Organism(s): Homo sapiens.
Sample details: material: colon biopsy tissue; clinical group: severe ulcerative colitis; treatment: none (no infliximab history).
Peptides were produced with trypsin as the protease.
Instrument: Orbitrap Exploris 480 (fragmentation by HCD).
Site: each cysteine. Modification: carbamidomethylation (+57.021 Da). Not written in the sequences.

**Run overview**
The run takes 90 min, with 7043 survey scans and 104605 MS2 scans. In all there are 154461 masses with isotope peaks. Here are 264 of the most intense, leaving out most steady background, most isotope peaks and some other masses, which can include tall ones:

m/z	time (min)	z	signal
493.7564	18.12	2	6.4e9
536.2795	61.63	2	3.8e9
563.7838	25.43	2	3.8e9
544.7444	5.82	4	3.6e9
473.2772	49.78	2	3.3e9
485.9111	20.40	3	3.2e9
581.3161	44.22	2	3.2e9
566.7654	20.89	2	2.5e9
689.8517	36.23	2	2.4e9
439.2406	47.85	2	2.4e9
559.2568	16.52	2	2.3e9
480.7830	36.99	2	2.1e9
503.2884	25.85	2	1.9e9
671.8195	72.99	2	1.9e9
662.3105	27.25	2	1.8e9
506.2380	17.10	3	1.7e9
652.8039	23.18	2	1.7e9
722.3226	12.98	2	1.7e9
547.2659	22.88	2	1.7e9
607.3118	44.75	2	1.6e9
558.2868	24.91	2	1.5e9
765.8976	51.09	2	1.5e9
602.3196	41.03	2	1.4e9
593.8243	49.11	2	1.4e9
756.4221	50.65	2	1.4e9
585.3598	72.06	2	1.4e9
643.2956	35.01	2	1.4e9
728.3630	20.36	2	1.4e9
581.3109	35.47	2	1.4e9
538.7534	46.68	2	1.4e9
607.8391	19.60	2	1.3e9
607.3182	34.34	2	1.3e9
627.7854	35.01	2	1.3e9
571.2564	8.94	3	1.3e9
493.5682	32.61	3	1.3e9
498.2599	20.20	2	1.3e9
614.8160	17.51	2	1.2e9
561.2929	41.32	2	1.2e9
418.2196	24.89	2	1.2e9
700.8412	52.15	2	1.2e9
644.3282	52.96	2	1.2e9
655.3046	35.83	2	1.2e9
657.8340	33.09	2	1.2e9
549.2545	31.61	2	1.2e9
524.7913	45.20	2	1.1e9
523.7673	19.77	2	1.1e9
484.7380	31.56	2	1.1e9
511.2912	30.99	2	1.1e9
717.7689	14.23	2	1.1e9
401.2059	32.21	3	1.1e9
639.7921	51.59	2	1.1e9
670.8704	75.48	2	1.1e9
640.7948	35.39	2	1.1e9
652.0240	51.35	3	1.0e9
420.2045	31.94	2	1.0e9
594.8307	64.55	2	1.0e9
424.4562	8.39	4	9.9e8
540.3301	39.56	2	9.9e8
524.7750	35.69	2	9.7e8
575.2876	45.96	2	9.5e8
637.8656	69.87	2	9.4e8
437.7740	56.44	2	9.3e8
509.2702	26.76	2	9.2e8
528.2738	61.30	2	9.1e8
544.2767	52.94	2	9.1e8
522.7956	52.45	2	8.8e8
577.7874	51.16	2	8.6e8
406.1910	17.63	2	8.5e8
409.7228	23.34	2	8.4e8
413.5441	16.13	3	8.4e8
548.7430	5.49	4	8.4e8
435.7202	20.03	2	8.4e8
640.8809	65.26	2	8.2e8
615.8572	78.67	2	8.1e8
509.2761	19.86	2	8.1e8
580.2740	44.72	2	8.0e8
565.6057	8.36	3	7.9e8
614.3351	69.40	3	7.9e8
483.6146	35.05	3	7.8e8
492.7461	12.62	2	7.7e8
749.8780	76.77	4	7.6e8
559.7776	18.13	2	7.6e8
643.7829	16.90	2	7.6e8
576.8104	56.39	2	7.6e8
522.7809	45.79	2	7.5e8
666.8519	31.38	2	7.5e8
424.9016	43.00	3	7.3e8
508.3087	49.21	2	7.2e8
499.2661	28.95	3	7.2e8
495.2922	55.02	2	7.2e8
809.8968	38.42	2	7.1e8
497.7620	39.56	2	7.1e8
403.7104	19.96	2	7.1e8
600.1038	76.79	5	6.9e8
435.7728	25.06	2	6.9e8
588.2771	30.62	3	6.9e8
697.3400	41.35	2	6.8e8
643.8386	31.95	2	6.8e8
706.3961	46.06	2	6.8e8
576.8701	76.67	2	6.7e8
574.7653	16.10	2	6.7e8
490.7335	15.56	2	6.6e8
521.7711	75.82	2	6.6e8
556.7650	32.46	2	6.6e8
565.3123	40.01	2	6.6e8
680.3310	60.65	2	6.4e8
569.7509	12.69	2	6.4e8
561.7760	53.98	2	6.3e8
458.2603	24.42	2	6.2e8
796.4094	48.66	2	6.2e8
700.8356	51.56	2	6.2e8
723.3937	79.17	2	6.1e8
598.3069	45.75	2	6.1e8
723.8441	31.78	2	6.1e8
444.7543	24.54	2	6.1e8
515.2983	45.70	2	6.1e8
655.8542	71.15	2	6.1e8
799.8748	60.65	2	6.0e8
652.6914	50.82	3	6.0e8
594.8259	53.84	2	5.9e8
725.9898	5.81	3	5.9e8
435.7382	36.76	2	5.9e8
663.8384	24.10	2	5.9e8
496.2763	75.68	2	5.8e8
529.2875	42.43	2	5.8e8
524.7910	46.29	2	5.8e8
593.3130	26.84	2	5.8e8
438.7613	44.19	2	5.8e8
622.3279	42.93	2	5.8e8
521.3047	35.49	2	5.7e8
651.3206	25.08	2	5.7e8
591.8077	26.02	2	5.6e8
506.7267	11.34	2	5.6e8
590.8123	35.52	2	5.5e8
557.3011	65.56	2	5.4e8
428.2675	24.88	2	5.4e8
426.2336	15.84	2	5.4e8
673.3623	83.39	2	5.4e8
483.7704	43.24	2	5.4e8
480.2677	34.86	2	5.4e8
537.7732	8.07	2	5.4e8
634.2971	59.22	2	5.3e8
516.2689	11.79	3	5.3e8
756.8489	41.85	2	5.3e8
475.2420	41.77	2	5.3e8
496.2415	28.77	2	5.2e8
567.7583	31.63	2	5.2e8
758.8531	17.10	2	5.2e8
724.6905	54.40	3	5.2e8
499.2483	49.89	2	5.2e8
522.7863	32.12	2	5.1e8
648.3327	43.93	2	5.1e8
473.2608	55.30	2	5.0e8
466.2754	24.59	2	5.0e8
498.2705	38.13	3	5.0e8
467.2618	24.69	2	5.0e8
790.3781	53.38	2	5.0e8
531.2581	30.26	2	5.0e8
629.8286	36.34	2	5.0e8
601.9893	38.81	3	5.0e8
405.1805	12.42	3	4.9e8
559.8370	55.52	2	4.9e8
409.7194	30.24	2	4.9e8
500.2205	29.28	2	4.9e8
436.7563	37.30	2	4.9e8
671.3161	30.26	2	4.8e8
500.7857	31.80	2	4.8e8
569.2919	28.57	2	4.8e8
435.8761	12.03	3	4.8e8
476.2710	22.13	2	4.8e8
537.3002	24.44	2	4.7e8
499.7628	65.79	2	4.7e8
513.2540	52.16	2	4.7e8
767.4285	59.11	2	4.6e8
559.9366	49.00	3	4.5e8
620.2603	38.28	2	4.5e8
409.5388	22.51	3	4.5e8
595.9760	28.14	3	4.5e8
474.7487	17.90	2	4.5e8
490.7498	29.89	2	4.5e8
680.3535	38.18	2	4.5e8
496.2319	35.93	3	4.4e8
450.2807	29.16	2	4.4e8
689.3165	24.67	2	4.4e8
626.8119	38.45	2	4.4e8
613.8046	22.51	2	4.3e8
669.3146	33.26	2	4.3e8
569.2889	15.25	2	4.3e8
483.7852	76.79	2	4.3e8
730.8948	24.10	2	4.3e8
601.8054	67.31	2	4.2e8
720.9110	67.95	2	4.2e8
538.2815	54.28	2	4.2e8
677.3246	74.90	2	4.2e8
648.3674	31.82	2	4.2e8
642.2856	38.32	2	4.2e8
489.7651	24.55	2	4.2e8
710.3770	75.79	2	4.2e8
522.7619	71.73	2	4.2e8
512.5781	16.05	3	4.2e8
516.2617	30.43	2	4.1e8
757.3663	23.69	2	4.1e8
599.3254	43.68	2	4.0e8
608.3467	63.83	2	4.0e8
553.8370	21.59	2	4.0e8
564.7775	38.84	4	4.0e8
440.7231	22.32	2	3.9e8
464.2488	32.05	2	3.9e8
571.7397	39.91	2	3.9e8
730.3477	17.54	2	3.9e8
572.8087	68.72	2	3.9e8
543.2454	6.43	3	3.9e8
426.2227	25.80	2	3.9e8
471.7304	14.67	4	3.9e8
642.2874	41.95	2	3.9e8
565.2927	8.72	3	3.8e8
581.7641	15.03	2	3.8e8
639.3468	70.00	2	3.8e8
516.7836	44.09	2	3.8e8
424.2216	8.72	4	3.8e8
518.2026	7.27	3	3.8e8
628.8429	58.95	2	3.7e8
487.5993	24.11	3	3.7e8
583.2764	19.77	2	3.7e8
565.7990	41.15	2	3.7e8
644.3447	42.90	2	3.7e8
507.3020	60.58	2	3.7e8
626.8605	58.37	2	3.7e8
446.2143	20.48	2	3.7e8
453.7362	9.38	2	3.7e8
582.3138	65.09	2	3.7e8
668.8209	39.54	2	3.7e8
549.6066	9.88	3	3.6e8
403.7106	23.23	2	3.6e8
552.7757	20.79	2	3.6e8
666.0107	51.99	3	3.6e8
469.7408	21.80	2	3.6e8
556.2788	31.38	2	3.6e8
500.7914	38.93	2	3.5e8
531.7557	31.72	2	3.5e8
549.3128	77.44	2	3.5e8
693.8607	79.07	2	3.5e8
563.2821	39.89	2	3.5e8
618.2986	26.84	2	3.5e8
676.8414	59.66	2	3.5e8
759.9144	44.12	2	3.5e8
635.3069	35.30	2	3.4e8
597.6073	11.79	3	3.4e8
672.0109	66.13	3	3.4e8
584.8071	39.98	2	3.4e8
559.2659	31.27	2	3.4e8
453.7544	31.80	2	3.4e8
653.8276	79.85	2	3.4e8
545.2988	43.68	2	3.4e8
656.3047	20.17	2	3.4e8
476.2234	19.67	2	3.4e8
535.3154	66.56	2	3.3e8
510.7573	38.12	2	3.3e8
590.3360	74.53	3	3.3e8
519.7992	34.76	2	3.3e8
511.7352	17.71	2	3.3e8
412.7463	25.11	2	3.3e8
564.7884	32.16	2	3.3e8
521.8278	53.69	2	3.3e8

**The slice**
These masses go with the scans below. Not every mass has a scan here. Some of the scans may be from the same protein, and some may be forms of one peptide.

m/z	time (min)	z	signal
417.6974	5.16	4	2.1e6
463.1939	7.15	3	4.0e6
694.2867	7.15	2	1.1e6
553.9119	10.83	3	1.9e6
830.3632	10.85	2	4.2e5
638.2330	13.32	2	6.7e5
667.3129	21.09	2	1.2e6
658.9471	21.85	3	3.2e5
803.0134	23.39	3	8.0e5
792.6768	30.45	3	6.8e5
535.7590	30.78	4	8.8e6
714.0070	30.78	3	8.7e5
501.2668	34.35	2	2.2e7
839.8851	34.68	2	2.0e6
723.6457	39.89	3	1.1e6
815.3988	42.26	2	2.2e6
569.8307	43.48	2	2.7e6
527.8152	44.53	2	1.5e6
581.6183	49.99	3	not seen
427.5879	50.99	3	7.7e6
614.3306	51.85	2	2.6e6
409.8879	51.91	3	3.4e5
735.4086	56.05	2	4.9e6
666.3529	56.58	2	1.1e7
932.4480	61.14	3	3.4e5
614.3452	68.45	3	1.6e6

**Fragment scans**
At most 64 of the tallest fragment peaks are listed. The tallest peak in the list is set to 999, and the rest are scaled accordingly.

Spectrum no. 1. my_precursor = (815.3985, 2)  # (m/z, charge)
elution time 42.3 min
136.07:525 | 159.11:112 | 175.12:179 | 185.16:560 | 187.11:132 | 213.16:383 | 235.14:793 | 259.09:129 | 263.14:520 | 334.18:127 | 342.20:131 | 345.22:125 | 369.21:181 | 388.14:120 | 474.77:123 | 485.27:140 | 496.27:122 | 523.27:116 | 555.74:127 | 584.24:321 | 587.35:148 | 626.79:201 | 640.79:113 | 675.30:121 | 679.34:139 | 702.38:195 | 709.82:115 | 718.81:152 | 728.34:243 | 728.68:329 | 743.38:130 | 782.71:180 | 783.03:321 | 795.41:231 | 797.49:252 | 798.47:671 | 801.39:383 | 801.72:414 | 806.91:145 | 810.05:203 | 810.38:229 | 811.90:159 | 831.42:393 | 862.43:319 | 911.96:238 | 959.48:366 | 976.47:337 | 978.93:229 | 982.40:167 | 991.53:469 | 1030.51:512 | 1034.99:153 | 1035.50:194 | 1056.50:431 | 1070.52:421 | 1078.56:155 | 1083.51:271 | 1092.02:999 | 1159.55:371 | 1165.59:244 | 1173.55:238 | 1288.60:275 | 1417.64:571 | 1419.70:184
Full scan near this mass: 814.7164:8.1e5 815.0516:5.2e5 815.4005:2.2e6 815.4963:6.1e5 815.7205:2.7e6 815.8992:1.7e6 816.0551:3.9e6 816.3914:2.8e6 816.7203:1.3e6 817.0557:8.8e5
Possible identities:
1. IVEEEAQEDLEGLR: almost certain, 99%
Source protein: Apolipoprotein B receptor (APOBR, Q0VD83)
Ion assignments: 1417.64 y12, 185.16 a2, 1030.51 y9, 831.42 y7, 213.16 b2, 1159.55 y10, 959.48 y8, 1288.60 y11, 702.38 y6, 175.12 y1, 587.35 y5, 342.20 b3, 345.22 y3, 388.14 int. EEE

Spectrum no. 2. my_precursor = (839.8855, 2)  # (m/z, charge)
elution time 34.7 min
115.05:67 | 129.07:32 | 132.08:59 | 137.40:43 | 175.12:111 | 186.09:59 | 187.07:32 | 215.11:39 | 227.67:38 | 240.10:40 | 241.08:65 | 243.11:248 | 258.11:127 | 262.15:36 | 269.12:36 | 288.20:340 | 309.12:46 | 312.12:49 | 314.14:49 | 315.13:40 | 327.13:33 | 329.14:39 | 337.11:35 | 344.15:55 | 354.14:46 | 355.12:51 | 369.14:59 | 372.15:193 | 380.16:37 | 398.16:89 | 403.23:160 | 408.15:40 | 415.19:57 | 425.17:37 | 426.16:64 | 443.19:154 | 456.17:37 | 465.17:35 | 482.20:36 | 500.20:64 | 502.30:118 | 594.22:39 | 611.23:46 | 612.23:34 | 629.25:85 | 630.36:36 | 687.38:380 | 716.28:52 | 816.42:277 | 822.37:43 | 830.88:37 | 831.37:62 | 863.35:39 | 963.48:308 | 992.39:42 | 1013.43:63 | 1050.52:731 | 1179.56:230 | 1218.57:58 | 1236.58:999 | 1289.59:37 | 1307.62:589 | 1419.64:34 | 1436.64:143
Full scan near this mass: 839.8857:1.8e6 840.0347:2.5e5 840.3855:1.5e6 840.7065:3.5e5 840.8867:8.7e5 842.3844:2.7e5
Possible identities:
1. GGQEAGESFEGQVDLR: almost certain, 99%
Source protein: Apolipoprotein B receptor (APOBR, Q0VD83)
Ion assignments: 1236.58 y11, 1050.52 y9, 1307.62 y12, 687.38 y6, 288.20 y2, 963.48 y8, 816.42 y7, 243.11 b3, 1179.56 y10, 372.15 b4, 403.23 y3, 443.19 b5, 258.11 int. QE, 502.30 y4, 175.12 y1, 629.25 b7, 115.05 b2, 500.20 b6, 426.16 b5-NH3, 831.37 precursor-NH3 2+, 186.09 int. GQ, 1218.57 y11-H2O, 415.19 a5, 344.15 a4, 716.28 b8, 355.12 b4-NH3, 354.14 b4-H2O, 611.23 b7-H2O, 992.39 b10, 315.13 int. GQE, 240.10 int. QE-H2O, 329.14 int. QEA, 215.11 a3, 863.35 b9, 425.17 b5-H2O, 830.88 precursor-H2O 2+, 482.20 b6-H2O, 630.36 y5, 612.23 b7-NH3, 1419.64 y13-NH3, 187.07 int. GE, 129.07 int. AG

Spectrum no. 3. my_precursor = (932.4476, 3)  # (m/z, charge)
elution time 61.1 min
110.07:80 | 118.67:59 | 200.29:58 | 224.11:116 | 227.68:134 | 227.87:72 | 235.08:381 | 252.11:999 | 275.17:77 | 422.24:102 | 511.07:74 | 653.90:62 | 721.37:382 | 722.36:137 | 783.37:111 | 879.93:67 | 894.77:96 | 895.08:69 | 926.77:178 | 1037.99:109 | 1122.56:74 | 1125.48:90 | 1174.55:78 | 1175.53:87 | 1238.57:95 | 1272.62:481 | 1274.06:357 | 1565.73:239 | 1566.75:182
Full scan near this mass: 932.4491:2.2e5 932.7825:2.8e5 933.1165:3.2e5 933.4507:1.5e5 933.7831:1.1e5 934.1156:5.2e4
Possible identities:
1. NHPVATLMATGHPMVISSDDPAMFGAK: highly likely, 90%
Source protein: Adenosine deaminase 2 (ADA2, Q9NZK5)
Ion assignments: 252.11 b2, 1272.62 y25 2+, 721.37 y7, 235.08 b2-NH3, 1565.73 y15, 926.77 precursor-NH3 3+, 224.11 a2, 783.37 y15 2+, 1037.99 b20 2+, 422.24 y4, 1238.57 y12, 1125.48 y11, 110.07 Imm-H, 1174.55 y23 2+, 275.17 y3

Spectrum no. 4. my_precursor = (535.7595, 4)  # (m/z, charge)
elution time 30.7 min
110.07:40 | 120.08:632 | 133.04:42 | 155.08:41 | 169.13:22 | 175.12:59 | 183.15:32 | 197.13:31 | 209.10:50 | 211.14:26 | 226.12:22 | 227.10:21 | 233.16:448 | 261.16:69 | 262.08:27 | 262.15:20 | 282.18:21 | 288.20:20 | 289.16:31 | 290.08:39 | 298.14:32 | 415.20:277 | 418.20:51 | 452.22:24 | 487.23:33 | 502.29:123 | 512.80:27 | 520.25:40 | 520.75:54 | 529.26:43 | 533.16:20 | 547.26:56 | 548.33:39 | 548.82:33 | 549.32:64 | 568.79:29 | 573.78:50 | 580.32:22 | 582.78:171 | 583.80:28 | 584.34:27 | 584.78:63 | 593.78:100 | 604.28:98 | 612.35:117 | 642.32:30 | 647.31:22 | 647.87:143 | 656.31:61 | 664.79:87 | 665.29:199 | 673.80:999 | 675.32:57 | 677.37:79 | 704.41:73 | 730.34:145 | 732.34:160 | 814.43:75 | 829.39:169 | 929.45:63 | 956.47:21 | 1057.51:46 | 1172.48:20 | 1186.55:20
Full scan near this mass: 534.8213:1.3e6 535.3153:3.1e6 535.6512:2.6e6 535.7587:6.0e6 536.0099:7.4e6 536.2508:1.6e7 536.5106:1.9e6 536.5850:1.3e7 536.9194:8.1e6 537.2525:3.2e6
Possible identities:
1. HAGSVKPEASEAFPGAWENR: almost certain, 99%
Source protein: Apolipoprotein B receptor (APOBR, Q0VD83)
Ion assignments: 120.08 Imm-F, 415.20 y7 2+, 582.78 b12 2+, 829.39 y7, 732.34 y6, 604.28 y4, 677.37 b7, 656.31 b13 2+, 175.12 y1, 675.32 y5, 547.26 b11 2+, 418.20 y3, 209.10 b2, 573.78 b12-H2O 2+, 110.07 Imm-H, 298.14 int. PEA, 289.16 y2, 452.22 b5, 647.31 b13-H2O 2+, 580.32 b6, 226.12 int. PGA
Apparently also in the isolation window: FICEQDHQNFLR/3 at m/z 536.25, with 261.16 b2, 288.20 y2, 549.32 y4, 814.43 y6, 929.45 y7, 1057.51 y8, 1172.48 b9, 1186.55 y9

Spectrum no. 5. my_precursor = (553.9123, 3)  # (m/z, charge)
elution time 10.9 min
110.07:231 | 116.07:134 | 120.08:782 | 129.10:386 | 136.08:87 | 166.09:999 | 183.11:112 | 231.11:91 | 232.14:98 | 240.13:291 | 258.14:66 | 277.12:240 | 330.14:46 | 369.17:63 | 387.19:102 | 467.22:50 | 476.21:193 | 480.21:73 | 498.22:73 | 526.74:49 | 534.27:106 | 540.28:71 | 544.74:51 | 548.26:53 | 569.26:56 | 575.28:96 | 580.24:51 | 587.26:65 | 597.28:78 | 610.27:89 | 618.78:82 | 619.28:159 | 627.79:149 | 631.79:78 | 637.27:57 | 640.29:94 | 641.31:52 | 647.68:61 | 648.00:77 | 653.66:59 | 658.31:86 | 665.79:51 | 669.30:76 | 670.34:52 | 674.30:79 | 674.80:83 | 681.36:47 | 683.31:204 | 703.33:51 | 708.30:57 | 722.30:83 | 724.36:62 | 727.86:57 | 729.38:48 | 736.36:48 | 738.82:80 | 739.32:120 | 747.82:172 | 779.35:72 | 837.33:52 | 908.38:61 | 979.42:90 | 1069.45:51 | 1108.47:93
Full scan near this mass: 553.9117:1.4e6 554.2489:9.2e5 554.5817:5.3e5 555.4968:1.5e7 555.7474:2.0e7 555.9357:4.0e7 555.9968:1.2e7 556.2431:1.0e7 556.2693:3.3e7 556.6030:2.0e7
Possible identities:
1. EKEEAAAGEHAGGQEF: almost certain, 99%
Source protein: Apolipoprotein B receptor (APOBR, Q0VD83)
Ion assignments: 166.09 y1, 120.08 Imm-F, 240.13 b2-H2O, 277.12 y2-H2O, 110.07 Imm-H, 683.31 b14 2+, 747.82 b15 2+, 619.28 b13 2+, 739.32 b15-NH3 2+, 387.19 b3, 640.29 b6-H2O, 610.27 b13-H2O 2+, 658.31 b6, 674.80 b14-NH3 2+, 738.82 b15-H2O 2+, 674.30 b14-H2O 2+, 480.21 y4, 498.22 b4-H2O, 258.14 b2, 587.26 b5, 369.17 b3-H2O, 637.27 y13 2+, 569.26 b5-H2O, 526.74 b10 2+

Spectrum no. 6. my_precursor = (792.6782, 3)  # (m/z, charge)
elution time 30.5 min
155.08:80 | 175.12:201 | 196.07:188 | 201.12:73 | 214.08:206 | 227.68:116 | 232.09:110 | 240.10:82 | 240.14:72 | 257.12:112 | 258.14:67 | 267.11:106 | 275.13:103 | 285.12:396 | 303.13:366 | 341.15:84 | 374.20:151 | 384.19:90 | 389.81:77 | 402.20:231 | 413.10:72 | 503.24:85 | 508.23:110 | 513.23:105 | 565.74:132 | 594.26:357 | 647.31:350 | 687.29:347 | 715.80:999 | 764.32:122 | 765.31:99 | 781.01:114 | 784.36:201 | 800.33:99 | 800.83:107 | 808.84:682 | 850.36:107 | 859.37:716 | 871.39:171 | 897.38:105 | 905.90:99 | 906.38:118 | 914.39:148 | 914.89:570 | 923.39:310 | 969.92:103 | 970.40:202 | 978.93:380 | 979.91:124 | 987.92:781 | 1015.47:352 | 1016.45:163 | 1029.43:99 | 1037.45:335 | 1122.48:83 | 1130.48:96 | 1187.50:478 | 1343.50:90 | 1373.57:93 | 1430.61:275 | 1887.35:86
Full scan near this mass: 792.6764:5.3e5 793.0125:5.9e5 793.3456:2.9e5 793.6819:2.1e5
Possible identities:
1. GSSAVEQTWGWGDGSSHGSQAER: almost certain, 99%
Source protein: Apolipoprotein B receptor (APOBR, Q0VD83)
Ion assignments: 715.80 y14 2+, 987.92 y18 2+, 859.37 y16 2+, 808.84 y15 2+, 914.89 y17-NH3 2+, 1187.50 y12, 285.12 b4-H2O, 978.93 y18-H2O 2+, 303.13 b4, 594.26 y12 2+, 1015.47 y10, 647.31 y6, 687.29 y13 2+, 1037.45 y19 2+, 923.39 y17 2+, 1430.61 y14, 402.20 b5, 214.08 b3-H2O, 784.36 y7, 175.12 y1, 871.39 y8, 374.20 a5, 914.39 y17-H2O 2+, 565.74 y11 2+, 508.23 y10 2+, 232.09 b3, 800.83 y15-NH3 2+ 13C, 850.36 y16-H2O 2+, 513.23 b6-H2O, 800.33 y15-NH3 2+, 1130.48 y11, 1373.57 y13, 384.19 b5-H2O, 258.14 int. SAV

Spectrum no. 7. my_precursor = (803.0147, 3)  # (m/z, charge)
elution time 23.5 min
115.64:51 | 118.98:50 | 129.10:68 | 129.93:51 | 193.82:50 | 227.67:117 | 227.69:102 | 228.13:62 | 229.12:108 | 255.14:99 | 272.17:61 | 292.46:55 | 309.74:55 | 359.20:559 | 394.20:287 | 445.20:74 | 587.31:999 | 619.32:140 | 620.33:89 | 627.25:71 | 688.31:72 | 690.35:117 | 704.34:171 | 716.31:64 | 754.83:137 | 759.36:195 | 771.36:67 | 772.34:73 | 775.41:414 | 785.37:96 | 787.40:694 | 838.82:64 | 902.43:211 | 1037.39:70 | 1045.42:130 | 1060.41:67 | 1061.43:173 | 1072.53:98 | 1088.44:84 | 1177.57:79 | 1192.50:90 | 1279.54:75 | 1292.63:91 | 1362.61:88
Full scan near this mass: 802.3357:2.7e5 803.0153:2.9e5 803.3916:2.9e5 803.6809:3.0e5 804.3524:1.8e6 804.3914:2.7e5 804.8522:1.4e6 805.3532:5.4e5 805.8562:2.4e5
Possible identities:
1. VEAEESAGAEDSCGLDPAGSQTAR: highly likely, 90%
Source protein: Apolipoprotein B receptor (APOBR, Q0VD83)
Ion assignments: 787.40 y8, 394.20 y8 2+, 902.43 y9, 619.32 y6, 690.35 y7, 229.12 b2, 1072.53 y11, 1088.44 b11, 688.31 a7, 627.25 b6-H2O, 716.31 b7

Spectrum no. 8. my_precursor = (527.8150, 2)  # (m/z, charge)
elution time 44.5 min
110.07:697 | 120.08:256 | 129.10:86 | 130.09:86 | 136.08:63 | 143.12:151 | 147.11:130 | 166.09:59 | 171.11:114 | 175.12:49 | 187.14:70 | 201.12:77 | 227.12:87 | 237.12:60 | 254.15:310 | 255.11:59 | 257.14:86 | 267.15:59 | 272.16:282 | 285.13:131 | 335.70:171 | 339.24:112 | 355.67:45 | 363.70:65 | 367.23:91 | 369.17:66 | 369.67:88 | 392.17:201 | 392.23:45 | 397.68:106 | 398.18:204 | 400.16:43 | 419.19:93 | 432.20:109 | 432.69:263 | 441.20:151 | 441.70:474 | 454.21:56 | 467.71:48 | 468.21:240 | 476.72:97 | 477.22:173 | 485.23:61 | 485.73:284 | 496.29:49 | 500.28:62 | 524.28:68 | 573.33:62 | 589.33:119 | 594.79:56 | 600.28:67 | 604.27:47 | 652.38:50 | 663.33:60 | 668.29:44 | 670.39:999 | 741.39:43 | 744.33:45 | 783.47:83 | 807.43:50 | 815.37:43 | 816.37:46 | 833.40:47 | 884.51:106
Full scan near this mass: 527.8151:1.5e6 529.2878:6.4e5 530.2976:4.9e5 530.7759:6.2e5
Possible identities:
1. GLTLPGAGAGIK: highly likely, 90%
Source protein: Sodium- and chloride-dependent taurine transporter (SLC6A6, P31641)
Ion assignments: 670.39 y8, 254.15 b3-H2O, 272.16 b3, 335.70 y8 2+, 143.12 a2, 147.11 y1, 171.11 b2, 884.51 y10, 367.23 b4-H2O, 130.09 y1-NH3, 129.10 y1-H2O, 783.47 y9, 573.33 y7, 392.23 y9 2+

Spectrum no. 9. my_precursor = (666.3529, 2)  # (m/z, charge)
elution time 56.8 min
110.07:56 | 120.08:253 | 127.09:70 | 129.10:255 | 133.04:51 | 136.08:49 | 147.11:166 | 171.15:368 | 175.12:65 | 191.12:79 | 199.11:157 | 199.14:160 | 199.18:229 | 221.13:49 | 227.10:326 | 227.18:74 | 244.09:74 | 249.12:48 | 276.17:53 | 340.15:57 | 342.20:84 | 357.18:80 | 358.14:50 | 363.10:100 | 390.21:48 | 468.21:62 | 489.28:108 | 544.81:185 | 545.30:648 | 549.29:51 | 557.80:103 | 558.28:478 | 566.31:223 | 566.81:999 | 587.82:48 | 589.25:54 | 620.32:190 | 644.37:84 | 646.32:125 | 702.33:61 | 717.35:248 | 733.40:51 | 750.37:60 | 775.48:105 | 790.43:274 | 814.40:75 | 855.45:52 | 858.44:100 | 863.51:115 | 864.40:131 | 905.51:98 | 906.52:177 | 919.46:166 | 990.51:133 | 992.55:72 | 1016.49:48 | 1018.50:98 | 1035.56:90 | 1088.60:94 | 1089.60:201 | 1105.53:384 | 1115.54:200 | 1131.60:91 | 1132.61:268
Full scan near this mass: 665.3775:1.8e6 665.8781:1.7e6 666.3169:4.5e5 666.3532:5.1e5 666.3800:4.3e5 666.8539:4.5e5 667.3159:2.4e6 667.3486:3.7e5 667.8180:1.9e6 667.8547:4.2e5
Possible identities:
1. LLDAEGLMVTGGR: almost certain, 99%
Source protein: Apolipoprotein B receptor (APOBR, Q0VD83)
Ion assignments: 1105.53 y11, 790.43 y8, 199.18 a2, 620.32 y6, 919.46 y9, 990.51 y10, 489.28 y5, 342.20 b3, 227.18 b2, 175.12 y1, 733.40 y7, 390.21 y4

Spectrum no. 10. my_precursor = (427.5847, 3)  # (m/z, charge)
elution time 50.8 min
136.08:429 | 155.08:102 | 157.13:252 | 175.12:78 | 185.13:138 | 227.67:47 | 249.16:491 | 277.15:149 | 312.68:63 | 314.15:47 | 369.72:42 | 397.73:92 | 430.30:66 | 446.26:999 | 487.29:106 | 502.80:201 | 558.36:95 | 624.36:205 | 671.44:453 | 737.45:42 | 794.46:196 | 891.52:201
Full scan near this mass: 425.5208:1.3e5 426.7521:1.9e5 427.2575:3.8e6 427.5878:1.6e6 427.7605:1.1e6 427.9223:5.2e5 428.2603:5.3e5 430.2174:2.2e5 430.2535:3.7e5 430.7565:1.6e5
Possible identities:
1. LYLPGLHQALR: almost certain, 99%
Source protein: Apolipoprotein B receptor (APOBR, Q0VD83)
Ion assignments: 446.26 y8 2+, 249.16 a2, 136.08 Imm-Y, 157.13 int. AL-CO, 624.36 y5, 891.52 y8, 502.80 y9 2+, 794.46 b7, 277.15 b2, 185.13 int. AL, 487.29 b4, 155.08 int. PG, 397.73 b7 2+, 175.12 y1, 312.68 y5 2+, 737.45 y6

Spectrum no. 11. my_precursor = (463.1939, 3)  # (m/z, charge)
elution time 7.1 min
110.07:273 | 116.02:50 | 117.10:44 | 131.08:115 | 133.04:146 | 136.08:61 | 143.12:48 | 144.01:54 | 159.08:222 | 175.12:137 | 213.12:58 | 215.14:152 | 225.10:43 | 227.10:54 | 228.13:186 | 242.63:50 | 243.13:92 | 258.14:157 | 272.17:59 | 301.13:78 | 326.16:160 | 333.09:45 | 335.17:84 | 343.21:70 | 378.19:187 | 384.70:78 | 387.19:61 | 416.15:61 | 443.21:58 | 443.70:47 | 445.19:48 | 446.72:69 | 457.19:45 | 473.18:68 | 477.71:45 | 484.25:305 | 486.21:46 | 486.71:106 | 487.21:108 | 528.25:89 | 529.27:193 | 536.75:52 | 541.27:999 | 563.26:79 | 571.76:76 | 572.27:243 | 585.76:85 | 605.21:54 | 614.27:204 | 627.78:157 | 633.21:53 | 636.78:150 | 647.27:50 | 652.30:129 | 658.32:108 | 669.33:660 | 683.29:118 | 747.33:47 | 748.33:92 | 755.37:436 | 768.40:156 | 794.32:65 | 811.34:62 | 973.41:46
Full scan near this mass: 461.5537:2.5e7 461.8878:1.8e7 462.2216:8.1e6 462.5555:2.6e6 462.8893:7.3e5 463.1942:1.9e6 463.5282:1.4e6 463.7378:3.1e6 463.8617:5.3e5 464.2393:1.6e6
Possible identities:
1. CGDYHPEGEAPR: almost certain, 99%
Source protein: Apolipoprotein B receptor (APOBR, Q0VD83)
Ion assignments: 755.37 y7, 110.07 Imm-H, 614.27 y11 2+, 529.27 y5, 378.19 y7 2+, 133.04 a1, 175.12 y1, 658.32 y6, 528.25 y9 2+, 585.76 y10 2+, 343.21 y3, 446.72 y8 2+, 473.18 int. GDYH, 416.15 int. DYH, 136.08 Imm-Y, 272.17 y2, 605.21 a5, 633.21 b5, 333.09 b3, 457.19 precursor-H2O 3+

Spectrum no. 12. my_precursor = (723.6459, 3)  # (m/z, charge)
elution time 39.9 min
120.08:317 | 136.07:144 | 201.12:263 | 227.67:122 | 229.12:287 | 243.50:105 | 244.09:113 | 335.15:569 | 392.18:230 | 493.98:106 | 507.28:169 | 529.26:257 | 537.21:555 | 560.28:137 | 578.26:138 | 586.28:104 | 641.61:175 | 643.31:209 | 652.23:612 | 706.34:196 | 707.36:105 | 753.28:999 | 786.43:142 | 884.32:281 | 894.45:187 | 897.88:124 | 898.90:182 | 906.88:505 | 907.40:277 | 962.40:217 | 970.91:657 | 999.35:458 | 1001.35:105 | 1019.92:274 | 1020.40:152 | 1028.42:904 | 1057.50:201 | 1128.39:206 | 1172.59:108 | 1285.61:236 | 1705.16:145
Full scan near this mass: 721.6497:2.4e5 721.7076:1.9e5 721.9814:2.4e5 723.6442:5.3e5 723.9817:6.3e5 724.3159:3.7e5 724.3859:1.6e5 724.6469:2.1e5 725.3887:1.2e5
Possible identities:
1. IDQGNRPLFEDMTDSDCR: almost certain, 99%
Source protein: Interleukin-18 (IL18, Q14116)
Ion assignments: 753.28 y6, 1028.42 y17 2+, 970.91 y16 2+, 652.23 y5, 335.15 y2, 537.21 y4, 906.88 y15 2+, 999.35 y8, 120.08 Imm-F, 229.12 b2, 884.32 y7, 201.12 a2, 1285.61 b11, 962.40 y16-NH3 2+, 643.31 b11 2+, 1128.39 y9, 897.88 y15-H2O 2+, 244.09 int. DQ

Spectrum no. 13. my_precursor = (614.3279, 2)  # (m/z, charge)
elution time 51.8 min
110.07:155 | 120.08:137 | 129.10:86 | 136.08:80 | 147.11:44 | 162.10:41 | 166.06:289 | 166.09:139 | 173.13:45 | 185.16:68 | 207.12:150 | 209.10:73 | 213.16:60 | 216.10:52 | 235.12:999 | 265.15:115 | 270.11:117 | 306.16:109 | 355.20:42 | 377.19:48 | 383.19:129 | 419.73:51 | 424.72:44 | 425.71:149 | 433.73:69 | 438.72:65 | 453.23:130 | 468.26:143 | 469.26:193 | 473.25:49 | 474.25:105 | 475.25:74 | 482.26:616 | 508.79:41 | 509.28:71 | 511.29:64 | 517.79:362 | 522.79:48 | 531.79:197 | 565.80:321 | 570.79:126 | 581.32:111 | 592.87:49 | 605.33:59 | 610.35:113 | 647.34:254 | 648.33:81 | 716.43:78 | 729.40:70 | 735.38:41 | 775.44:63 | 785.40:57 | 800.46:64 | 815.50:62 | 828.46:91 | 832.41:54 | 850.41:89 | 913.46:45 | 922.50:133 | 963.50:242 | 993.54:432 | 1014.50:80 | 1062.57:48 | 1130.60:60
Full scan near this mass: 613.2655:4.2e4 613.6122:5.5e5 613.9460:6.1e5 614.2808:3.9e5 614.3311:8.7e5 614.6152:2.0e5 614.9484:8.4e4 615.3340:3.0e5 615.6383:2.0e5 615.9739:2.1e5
Possible identities:
1. PHAFKPGDLVF: almost certain, 99%
Source protein: Hepatoma-derived growth factor-related protein 2 (HDGFL2, Q7Z4V5)
Ion assignments: 235.12 b2, 482.26 b9 2+, 993.54 y9, 565.80 y10 2+, 647.34 y6, 963.50 b9, 531.79 b10 2+, 110.07 Imm-H, 207.12 a2, 425.71 b8 2+, 166.09 y1, 120.08 Imm-F, 922.50 y8, 453.23 b4, 383.19 int. PGDL, 270.11 int. PGD, 265.15 y2, 581.32 b5, 306.16 b3, 850.41 b8, 475.25 y4-H2O, 209.10 int. HA, 185.16 int. LV-CO, 775.44 y7, 1130.60 y10, 213.16 int. LV, 605.33 precursor-H2O 2+, 832.41 b8-H2O, 473.25 b9-H2O 2+, 1062.57 b10, 522.79 b10-H2O 2+

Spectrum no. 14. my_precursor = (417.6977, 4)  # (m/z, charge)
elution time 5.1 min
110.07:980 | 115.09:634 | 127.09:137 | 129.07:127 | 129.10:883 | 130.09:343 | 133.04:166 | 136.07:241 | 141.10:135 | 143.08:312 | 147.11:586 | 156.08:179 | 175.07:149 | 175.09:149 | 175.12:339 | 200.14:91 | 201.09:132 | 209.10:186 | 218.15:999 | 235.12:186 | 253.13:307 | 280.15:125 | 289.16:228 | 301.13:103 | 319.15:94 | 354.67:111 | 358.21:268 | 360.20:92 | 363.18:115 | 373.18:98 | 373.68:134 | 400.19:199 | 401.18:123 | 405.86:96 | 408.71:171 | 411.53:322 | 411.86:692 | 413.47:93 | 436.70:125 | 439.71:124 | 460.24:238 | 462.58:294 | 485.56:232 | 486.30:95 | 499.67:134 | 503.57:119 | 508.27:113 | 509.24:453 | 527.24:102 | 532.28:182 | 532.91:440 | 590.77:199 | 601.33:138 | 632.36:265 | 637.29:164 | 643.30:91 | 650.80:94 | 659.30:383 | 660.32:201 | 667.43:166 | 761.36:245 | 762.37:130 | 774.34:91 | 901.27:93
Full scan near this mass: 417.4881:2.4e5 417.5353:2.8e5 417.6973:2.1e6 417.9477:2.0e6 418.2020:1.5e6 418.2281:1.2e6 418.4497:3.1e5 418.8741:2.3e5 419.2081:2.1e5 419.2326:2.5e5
Possible identities:
1. AAAHHYGAQCDKPNK: almost certain, 99%
Source protein: NADH dehydrogenase [ubiquinone] 1 alpha subcomplex subunit 8 (NDUFA8, P51970)
Ion assignments: 110.07 Imm-H, 129.10 y1-H2O, 115.09 a2, 147.11 y1, 509.24 y9 2+, 532.91 y14 3+, 659.30 y11 2+, 130.09 y1-NH3, 143.08 b2, 358.21 y3, 761.36 y6, 136.07 Imm-Y, 485.56 y12 3+, 590.77 y10 2+, 133.04 Imm-C(cam), 601.33 y5, 436.70 y7-NH3 2+, 354.67 b7 2+, 486.30 y4, 650.80 y11-NH3 2+

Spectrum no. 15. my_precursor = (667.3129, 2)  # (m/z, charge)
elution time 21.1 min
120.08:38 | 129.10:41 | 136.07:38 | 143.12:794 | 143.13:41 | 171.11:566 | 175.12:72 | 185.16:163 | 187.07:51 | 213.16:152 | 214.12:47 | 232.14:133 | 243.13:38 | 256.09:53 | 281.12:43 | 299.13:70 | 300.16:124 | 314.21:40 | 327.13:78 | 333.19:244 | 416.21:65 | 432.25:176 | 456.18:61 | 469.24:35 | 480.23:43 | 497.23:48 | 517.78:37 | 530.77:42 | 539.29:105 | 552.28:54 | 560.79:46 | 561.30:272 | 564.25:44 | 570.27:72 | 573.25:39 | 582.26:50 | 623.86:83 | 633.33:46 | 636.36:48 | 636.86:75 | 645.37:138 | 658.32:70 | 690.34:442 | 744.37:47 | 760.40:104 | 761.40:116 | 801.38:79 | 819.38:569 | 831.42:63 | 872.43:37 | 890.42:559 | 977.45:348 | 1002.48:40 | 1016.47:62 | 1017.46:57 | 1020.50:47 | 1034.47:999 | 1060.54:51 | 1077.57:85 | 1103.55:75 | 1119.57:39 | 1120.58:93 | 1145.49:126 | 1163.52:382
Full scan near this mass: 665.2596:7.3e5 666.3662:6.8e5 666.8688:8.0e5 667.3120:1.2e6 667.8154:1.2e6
Possible identities:
1. GLEGSAEEEVTGR: almost certain, 99%
Source protein: Apolipoprotein B receptor (APOBR, Q0VD83)
Ion assignments: 1034.47 y10, 143.12 a2, 819.38 y7, 171.11 b2, 890.42 y8, 690.34 y6, 1163.52 y11, 977.45 y9, 561.30 y5, 333.19 y3, 432.25 y4, 232.14 y2, 300.16 b3, 175.12 y1, 1016.47 y10-H2O, 187.07 int. EG, 582.26 y11 2+, 497.23 b6-H2O, 480.23 y9-H2O 2+, 573.25 y11-H2O 2+, 243.13 int. LE

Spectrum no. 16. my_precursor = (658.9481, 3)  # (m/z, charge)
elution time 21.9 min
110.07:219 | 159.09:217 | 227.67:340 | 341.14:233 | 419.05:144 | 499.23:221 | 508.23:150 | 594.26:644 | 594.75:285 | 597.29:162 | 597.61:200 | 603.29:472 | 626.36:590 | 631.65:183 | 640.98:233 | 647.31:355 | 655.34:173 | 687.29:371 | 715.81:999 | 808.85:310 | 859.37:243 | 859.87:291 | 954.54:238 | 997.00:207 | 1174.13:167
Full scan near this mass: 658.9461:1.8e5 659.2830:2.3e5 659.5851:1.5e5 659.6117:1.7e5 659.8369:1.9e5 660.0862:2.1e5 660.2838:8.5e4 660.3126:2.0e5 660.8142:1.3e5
Against scan 6, this peptide measures about 401.19 Da lighter. The peaks in common include that scan's y6, y10 2+, y12 2+, y13 2+, y14 2+, y15 2+ and y16 2+.
Possible identities:
1. EQTWGWGDGSSHGSQAER: highly likely, 90%
Source protein: Apolipoprotein B receptor (APOBR, Q0VD83)
Ion assignments: 715.81 y14 2+, 594.26 y12 2+, 687.29 y13 2+, 647.31 y6, 808.85 y15 2+, 859.87 y16 2+ 13C, 859.37 y16 2+, 341.14 b3-H2O, 499.23 y10-H2O 2+, 110.07 Imm-H, 159.09 Imm-W, 508.23 y10 2+

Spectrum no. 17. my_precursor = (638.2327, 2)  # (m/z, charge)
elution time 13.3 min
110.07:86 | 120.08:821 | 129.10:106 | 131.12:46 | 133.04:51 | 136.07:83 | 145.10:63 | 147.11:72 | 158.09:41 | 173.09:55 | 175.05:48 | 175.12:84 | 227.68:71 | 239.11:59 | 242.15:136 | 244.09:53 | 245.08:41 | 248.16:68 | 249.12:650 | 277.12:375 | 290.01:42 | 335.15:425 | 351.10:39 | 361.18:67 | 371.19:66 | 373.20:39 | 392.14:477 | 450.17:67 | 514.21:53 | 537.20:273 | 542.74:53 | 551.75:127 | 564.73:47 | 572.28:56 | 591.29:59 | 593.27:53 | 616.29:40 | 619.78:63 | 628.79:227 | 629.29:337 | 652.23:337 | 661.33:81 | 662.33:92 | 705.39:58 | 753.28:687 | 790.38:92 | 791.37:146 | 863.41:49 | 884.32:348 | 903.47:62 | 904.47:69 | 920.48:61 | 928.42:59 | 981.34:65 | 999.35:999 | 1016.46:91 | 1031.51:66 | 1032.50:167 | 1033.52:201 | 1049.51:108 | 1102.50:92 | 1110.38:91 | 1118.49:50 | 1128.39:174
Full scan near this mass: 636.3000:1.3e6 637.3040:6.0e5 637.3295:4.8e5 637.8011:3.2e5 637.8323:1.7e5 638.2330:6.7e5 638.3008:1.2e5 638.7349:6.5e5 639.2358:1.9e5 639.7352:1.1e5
Relative to scan 12, the neutral mass is about 893.47 Da lighter. Shared peaks include scan 12's y2, y4, y5, y6, y7, y8 and y9. Moved by the same mass: that scan's b11 to 392.14 (b3 here).
Possible identities:
1. FEDMTDSDCR: almost certain, 99%
Source protein: Interleukin-18 (IL18, Q14116)
Ion assignments: 999.35 y8, 120.08 Imm-F, 753.28 y6, 249.12 a2, 392.14 b3, 335.15 y2, 277.12 b2, 884.32 y7, 652.23 y5, 537.20 y4, 1128.39 y9, 1110.38 y9-H2O, 175.12 y1, 450.17 y3, 981.34 y8-H2O, 133.04 Imm-C(cam), 245.08 int. ED, 158.09 y1-NH3

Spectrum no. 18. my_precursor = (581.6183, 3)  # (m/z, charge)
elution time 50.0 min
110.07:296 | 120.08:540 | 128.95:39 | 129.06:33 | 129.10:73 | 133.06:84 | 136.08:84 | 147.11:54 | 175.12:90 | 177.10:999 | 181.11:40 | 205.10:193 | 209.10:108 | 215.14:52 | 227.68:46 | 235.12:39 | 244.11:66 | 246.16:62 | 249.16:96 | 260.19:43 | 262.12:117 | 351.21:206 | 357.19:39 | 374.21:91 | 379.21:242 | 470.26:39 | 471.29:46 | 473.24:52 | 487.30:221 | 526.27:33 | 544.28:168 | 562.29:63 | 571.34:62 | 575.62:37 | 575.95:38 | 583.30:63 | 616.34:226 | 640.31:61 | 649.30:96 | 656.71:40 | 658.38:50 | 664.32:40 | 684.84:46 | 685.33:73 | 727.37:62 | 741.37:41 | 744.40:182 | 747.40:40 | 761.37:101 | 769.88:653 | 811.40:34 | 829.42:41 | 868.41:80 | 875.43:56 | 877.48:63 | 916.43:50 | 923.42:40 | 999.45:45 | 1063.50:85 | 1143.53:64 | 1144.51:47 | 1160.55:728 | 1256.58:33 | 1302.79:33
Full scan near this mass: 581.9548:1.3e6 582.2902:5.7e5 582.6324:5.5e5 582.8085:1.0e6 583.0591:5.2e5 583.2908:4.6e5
Possible identities:
1. GFGLAHPGMMQELQAR: almost certain, 99%
Source protein: Apolipoprotein B receptor (APOBR, Q0VD83)
Ion assignments: 177.10 a2, 1160.55 y10, 769.88 y14 2+, 120.08 Imm-F, 110.07 Imm-H, 379.21 int. GLAH, 616.34 y5, 487.30 y4, 205.10 b2, 744.40 y6, 262.12 b3, 209.10 int. AH, 761.37 y14-NH3 2+, 649.30 y11 2+, 374.21 y3, 175.12 y1, 1063.50 y9, 868.41 b9, 685.33 b13 2+, 244.11 b3-H2O, 1143.53 y10-NH3, 583.30 b6, 246.16 y2, 727.37 y6-NH3, 640.31 y11-H2O 2+, 875.43 y7, 684.84 y12 2+, 999.45 b10, 741.37 y13 2+, 181.11 int. AH-CO, 357.19 b4-H2O, 235.12 int. HP, 575.95 precursor-NH3 3+, 575.62 precursor-H2O 3+

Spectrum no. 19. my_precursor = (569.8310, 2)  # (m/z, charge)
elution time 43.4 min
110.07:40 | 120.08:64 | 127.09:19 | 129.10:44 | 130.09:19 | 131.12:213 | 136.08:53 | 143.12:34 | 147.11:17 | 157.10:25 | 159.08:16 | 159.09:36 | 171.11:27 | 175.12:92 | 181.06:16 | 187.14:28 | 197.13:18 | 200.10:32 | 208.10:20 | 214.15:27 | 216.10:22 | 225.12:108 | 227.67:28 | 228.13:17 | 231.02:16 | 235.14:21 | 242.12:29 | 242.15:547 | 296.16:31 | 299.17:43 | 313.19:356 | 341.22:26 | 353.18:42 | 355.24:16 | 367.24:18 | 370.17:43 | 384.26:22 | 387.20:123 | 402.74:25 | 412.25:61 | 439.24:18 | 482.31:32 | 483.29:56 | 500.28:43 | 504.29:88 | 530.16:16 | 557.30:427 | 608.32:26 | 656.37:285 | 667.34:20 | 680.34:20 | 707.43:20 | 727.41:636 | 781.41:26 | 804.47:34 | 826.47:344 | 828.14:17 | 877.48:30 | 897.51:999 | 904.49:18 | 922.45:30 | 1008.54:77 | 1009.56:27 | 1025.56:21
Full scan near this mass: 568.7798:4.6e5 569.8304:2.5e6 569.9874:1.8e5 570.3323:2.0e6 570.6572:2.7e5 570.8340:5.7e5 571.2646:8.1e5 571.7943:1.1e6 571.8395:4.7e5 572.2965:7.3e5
Possible identities:
1. LQAVAVGLPDR: almost certain, 99%
Source protein: Apolipoprotein B receptor (APOBR, Q0VD83)
Ion assignments: 897.51 y9, 727.41 y7, 242.15 b2, 557.30 y5, 313.19 b3, 826.47 y8, 656.37 y6, 387.20 y3, 225.12 b2-NH3, 175.12 y1, 504.29 y10-H2O 2+, 1008.54 y10-NH3, 412.25 b4, 483.29 b5, 129.10 int. VG-CO, 500.28 y4, 299.17 int. QAV, 370.17 y3-NH3, 143.12 int. AV-CO, 200.10 int. QA, 296.16 b3-NH3, 171.11 int. AV, 214.15 a2, 341.22 int. AVAV, 157.10 int. VG, 228.13 int. AVG

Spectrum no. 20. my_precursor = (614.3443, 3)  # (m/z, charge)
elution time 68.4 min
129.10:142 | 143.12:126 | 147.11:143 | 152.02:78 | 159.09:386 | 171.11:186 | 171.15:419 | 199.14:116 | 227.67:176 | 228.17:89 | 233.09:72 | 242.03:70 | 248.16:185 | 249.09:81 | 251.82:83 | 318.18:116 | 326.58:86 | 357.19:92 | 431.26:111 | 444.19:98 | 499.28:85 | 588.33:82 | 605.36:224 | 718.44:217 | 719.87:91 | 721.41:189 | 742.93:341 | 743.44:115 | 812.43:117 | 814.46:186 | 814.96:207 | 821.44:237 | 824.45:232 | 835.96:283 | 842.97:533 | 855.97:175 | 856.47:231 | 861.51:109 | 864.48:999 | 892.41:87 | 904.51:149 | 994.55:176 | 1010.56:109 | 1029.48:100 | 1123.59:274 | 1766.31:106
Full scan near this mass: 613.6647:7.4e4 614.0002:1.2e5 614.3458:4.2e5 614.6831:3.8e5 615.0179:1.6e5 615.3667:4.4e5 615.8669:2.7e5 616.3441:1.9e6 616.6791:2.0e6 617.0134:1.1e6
Possible identities:
1. LGWVRPDLGELSK[Carbamyl]VTK: highly likely, 90%
Source protein: NADH dehydrogenase [ubiquinone] 1 alpha subcomplex subunit 8 (NDUFA8, P51970)
Ion assignments: 864.48 y15 2+, 159.09 Imm-W, 742.93 y13 2+, 835.96 y14 2+, 1123.59 b10, 824.45 b7, 856.47 y15-NH3 2+ 13C, 605.36 y5, 718.44 y6, 171.11 b2, 248.16 y2, 994.55 b9, 855.97 y15-NH3 2+, 904.51 y8, 147.11 y1, 129.10 y1-H2O, 143.12 a2, 357.19 b3, 588.33 y5-NH3

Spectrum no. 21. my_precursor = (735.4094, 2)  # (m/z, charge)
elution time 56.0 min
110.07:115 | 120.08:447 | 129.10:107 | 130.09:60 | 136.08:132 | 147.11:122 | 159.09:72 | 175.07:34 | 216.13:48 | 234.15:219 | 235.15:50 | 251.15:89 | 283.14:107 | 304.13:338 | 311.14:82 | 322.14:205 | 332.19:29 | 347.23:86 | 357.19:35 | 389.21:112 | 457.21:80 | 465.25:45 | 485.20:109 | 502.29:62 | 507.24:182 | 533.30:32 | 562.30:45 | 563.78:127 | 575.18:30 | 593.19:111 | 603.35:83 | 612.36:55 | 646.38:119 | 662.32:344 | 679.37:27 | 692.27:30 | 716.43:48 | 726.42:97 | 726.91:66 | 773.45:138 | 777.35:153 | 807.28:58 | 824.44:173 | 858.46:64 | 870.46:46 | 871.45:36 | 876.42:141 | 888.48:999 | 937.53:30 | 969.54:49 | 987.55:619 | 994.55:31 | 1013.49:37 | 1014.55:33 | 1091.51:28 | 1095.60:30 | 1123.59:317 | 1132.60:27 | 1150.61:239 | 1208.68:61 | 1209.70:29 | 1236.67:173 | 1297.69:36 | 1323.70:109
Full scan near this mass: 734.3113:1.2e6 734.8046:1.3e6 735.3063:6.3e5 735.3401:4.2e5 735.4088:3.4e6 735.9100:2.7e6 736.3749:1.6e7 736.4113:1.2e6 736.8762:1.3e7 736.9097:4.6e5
Relative to scan 20, the neutral mass is about 371.21 Da lighter. Recurring here: that scan's b3, b7, b9, b10 and y1. Moved by the same mass: that scan's y6 to 347.23 (y3 here), y8 to 533.30 (y5 here).
Possible identities:
1. LGWVRPDLGELSK: almost certain, 99%
Source protein: NADH dehydrogenase [ubiquinone] 1 alpha subcomplex subunit 8 (NDUFA8, P51970)
Ion assignments: 1123.59 b10, 234.15 y2, 824.44 b7, 1236.67 b11, 147.11 y1, 646.38 y6, 1323.70 b12, 129.10 y1-H2O, 347.23 y3, 159.09 Imm-W, 726.91 precursor-NH3 2+, 858.46 y8, 1208.68 a11, 130.09 y1-NH3, 612.36 b5, 216.13 y2-H2O, 562.30 b10 2+, 357.19 b3, 1014.55 y9, 533.30 y5, 994.55 b9, 937.53 b8, 1095.60 y10-H2O

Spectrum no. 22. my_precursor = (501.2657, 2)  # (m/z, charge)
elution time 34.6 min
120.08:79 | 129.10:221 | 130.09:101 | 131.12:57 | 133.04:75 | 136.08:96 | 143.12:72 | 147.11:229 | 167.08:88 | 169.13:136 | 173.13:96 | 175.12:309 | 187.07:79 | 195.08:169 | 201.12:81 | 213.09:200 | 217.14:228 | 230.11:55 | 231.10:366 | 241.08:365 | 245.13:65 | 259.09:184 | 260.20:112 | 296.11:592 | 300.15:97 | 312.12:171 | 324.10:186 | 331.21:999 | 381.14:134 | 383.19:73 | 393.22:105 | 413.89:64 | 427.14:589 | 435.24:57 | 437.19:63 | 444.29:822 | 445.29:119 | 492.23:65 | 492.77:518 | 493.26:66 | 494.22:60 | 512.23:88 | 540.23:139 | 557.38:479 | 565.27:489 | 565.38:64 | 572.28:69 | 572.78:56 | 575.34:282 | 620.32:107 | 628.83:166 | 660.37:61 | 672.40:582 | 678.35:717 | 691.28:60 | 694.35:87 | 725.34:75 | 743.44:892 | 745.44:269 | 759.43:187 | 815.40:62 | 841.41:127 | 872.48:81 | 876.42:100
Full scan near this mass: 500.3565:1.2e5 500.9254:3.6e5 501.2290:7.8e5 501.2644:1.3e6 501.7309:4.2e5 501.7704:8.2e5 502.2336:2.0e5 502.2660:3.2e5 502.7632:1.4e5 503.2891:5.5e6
Possible identities:
1. EEADLLGVR: almost certain, 99%
Source protein: Apolipoprotein B receptor (APOBR, Q0VD83)
Ion assignments: 331.21 y3, 743.44 y7, 444.29 y4, 427.14 b4-H2O, 672.40 y6, 557.38 y5, 231.10 a2, 241.08 b2-H2O, 175.12 y1, 259.09 b2, 312.12 b3-H2O, 540.23 b5-H2O, 300.15 int. ADL, 872.48 y8, 187.07 int. AD

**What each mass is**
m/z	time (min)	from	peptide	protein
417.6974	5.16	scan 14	AAAHHYGAQCDKPNK	NDUFA8
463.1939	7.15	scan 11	CGDYHPEGEAPR	APOBR
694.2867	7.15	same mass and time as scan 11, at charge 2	CGDYHPEGEAPR	APOBR
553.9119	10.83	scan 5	EKEEAAAGEHAGGQEF	APOBR
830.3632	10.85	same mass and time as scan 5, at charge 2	EKEEAAAGEHAGGQEF	APOBR
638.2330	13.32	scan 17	FEDMTDSDCR	IL18
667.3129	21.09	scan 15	GLEGSAEEEVTGR	APOBR
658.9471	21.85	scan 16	EQTWGWGDGSSHGSQAER	APOBR
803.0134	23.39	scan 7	VEAEESAGAEDSCGLDPAGSQTAR	APOBR
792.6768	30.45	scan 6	GSSAVEQTWGWGDGSSHGSQAER	APOBR
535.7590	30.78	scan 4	HAGSVKPEASEAFPGAWENR	APOBR
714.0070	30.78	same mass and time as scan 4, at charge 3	HAGSVKPEASEAFPGAWENR	APOBR
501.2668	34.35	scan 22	EEADLLGVR	APOBR
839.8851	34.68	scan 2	GGQEAGESFEGQVDLR	APOBR
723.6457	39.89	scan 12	IDQGNRPLFEDMTDSDCR	IL18
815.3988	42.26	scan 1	IVEEEAQEDLEGLR	APOBR
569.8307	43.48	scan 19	LQAVAVGLPDR	APOBR
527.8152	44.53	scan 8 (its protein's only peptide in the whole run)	GLTLPGAGAGIK	SLC6A6 (rests on one peptide)
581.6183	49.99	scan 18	GFGLAHPGMMQELQAR	APOBR
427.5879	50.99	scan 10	LYLPGLHQALR	APOBR
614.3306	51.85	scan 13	PHAFKPGDLVF	HDGFL2
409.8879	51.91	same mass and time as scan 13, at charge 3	PHAFKPGDLVF	HDGFL2
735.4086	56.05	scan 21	LGWVRPDLGELSK	NDUFA8
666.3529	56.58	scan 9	LLDAEGLMVTGGR	APOBR
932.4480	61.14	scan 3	NHPVATLMATGHPMVISSDDPAMFGAK	ADA2
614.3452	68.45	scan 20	LGWVRPDLGELSK[Carbamyl]VTK	NDUFA8

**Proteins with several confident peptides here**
- Scans 1, 2, 4, 5, 6, 7, 9, 10, 11, 15, 16, 18, 19 and 22: 14 peptides of Apolipoprotein B receptor (APOBR, Q0VD83). These scans cover residues 6-16, 58-71, 93-115, 379-387, 451-466, 608-627, 742-752, 794-822, 841-864, 904-928 and 1075-1090 of its 1097 residues.
- Scans 12 and 17: 2 peptides of Interleukin-18 (IL18, Q14116). These scans cover residues 58-75 of its 193 residues.
- Scans 14, 20 and 21: 3 peptides of NADH dehydrogenase [ubiquinone] 1 alpha subcomplex subunit 8 (NDUFA8, P51970). These scans cover residues 27-41 and 115-130 of its 172 residues.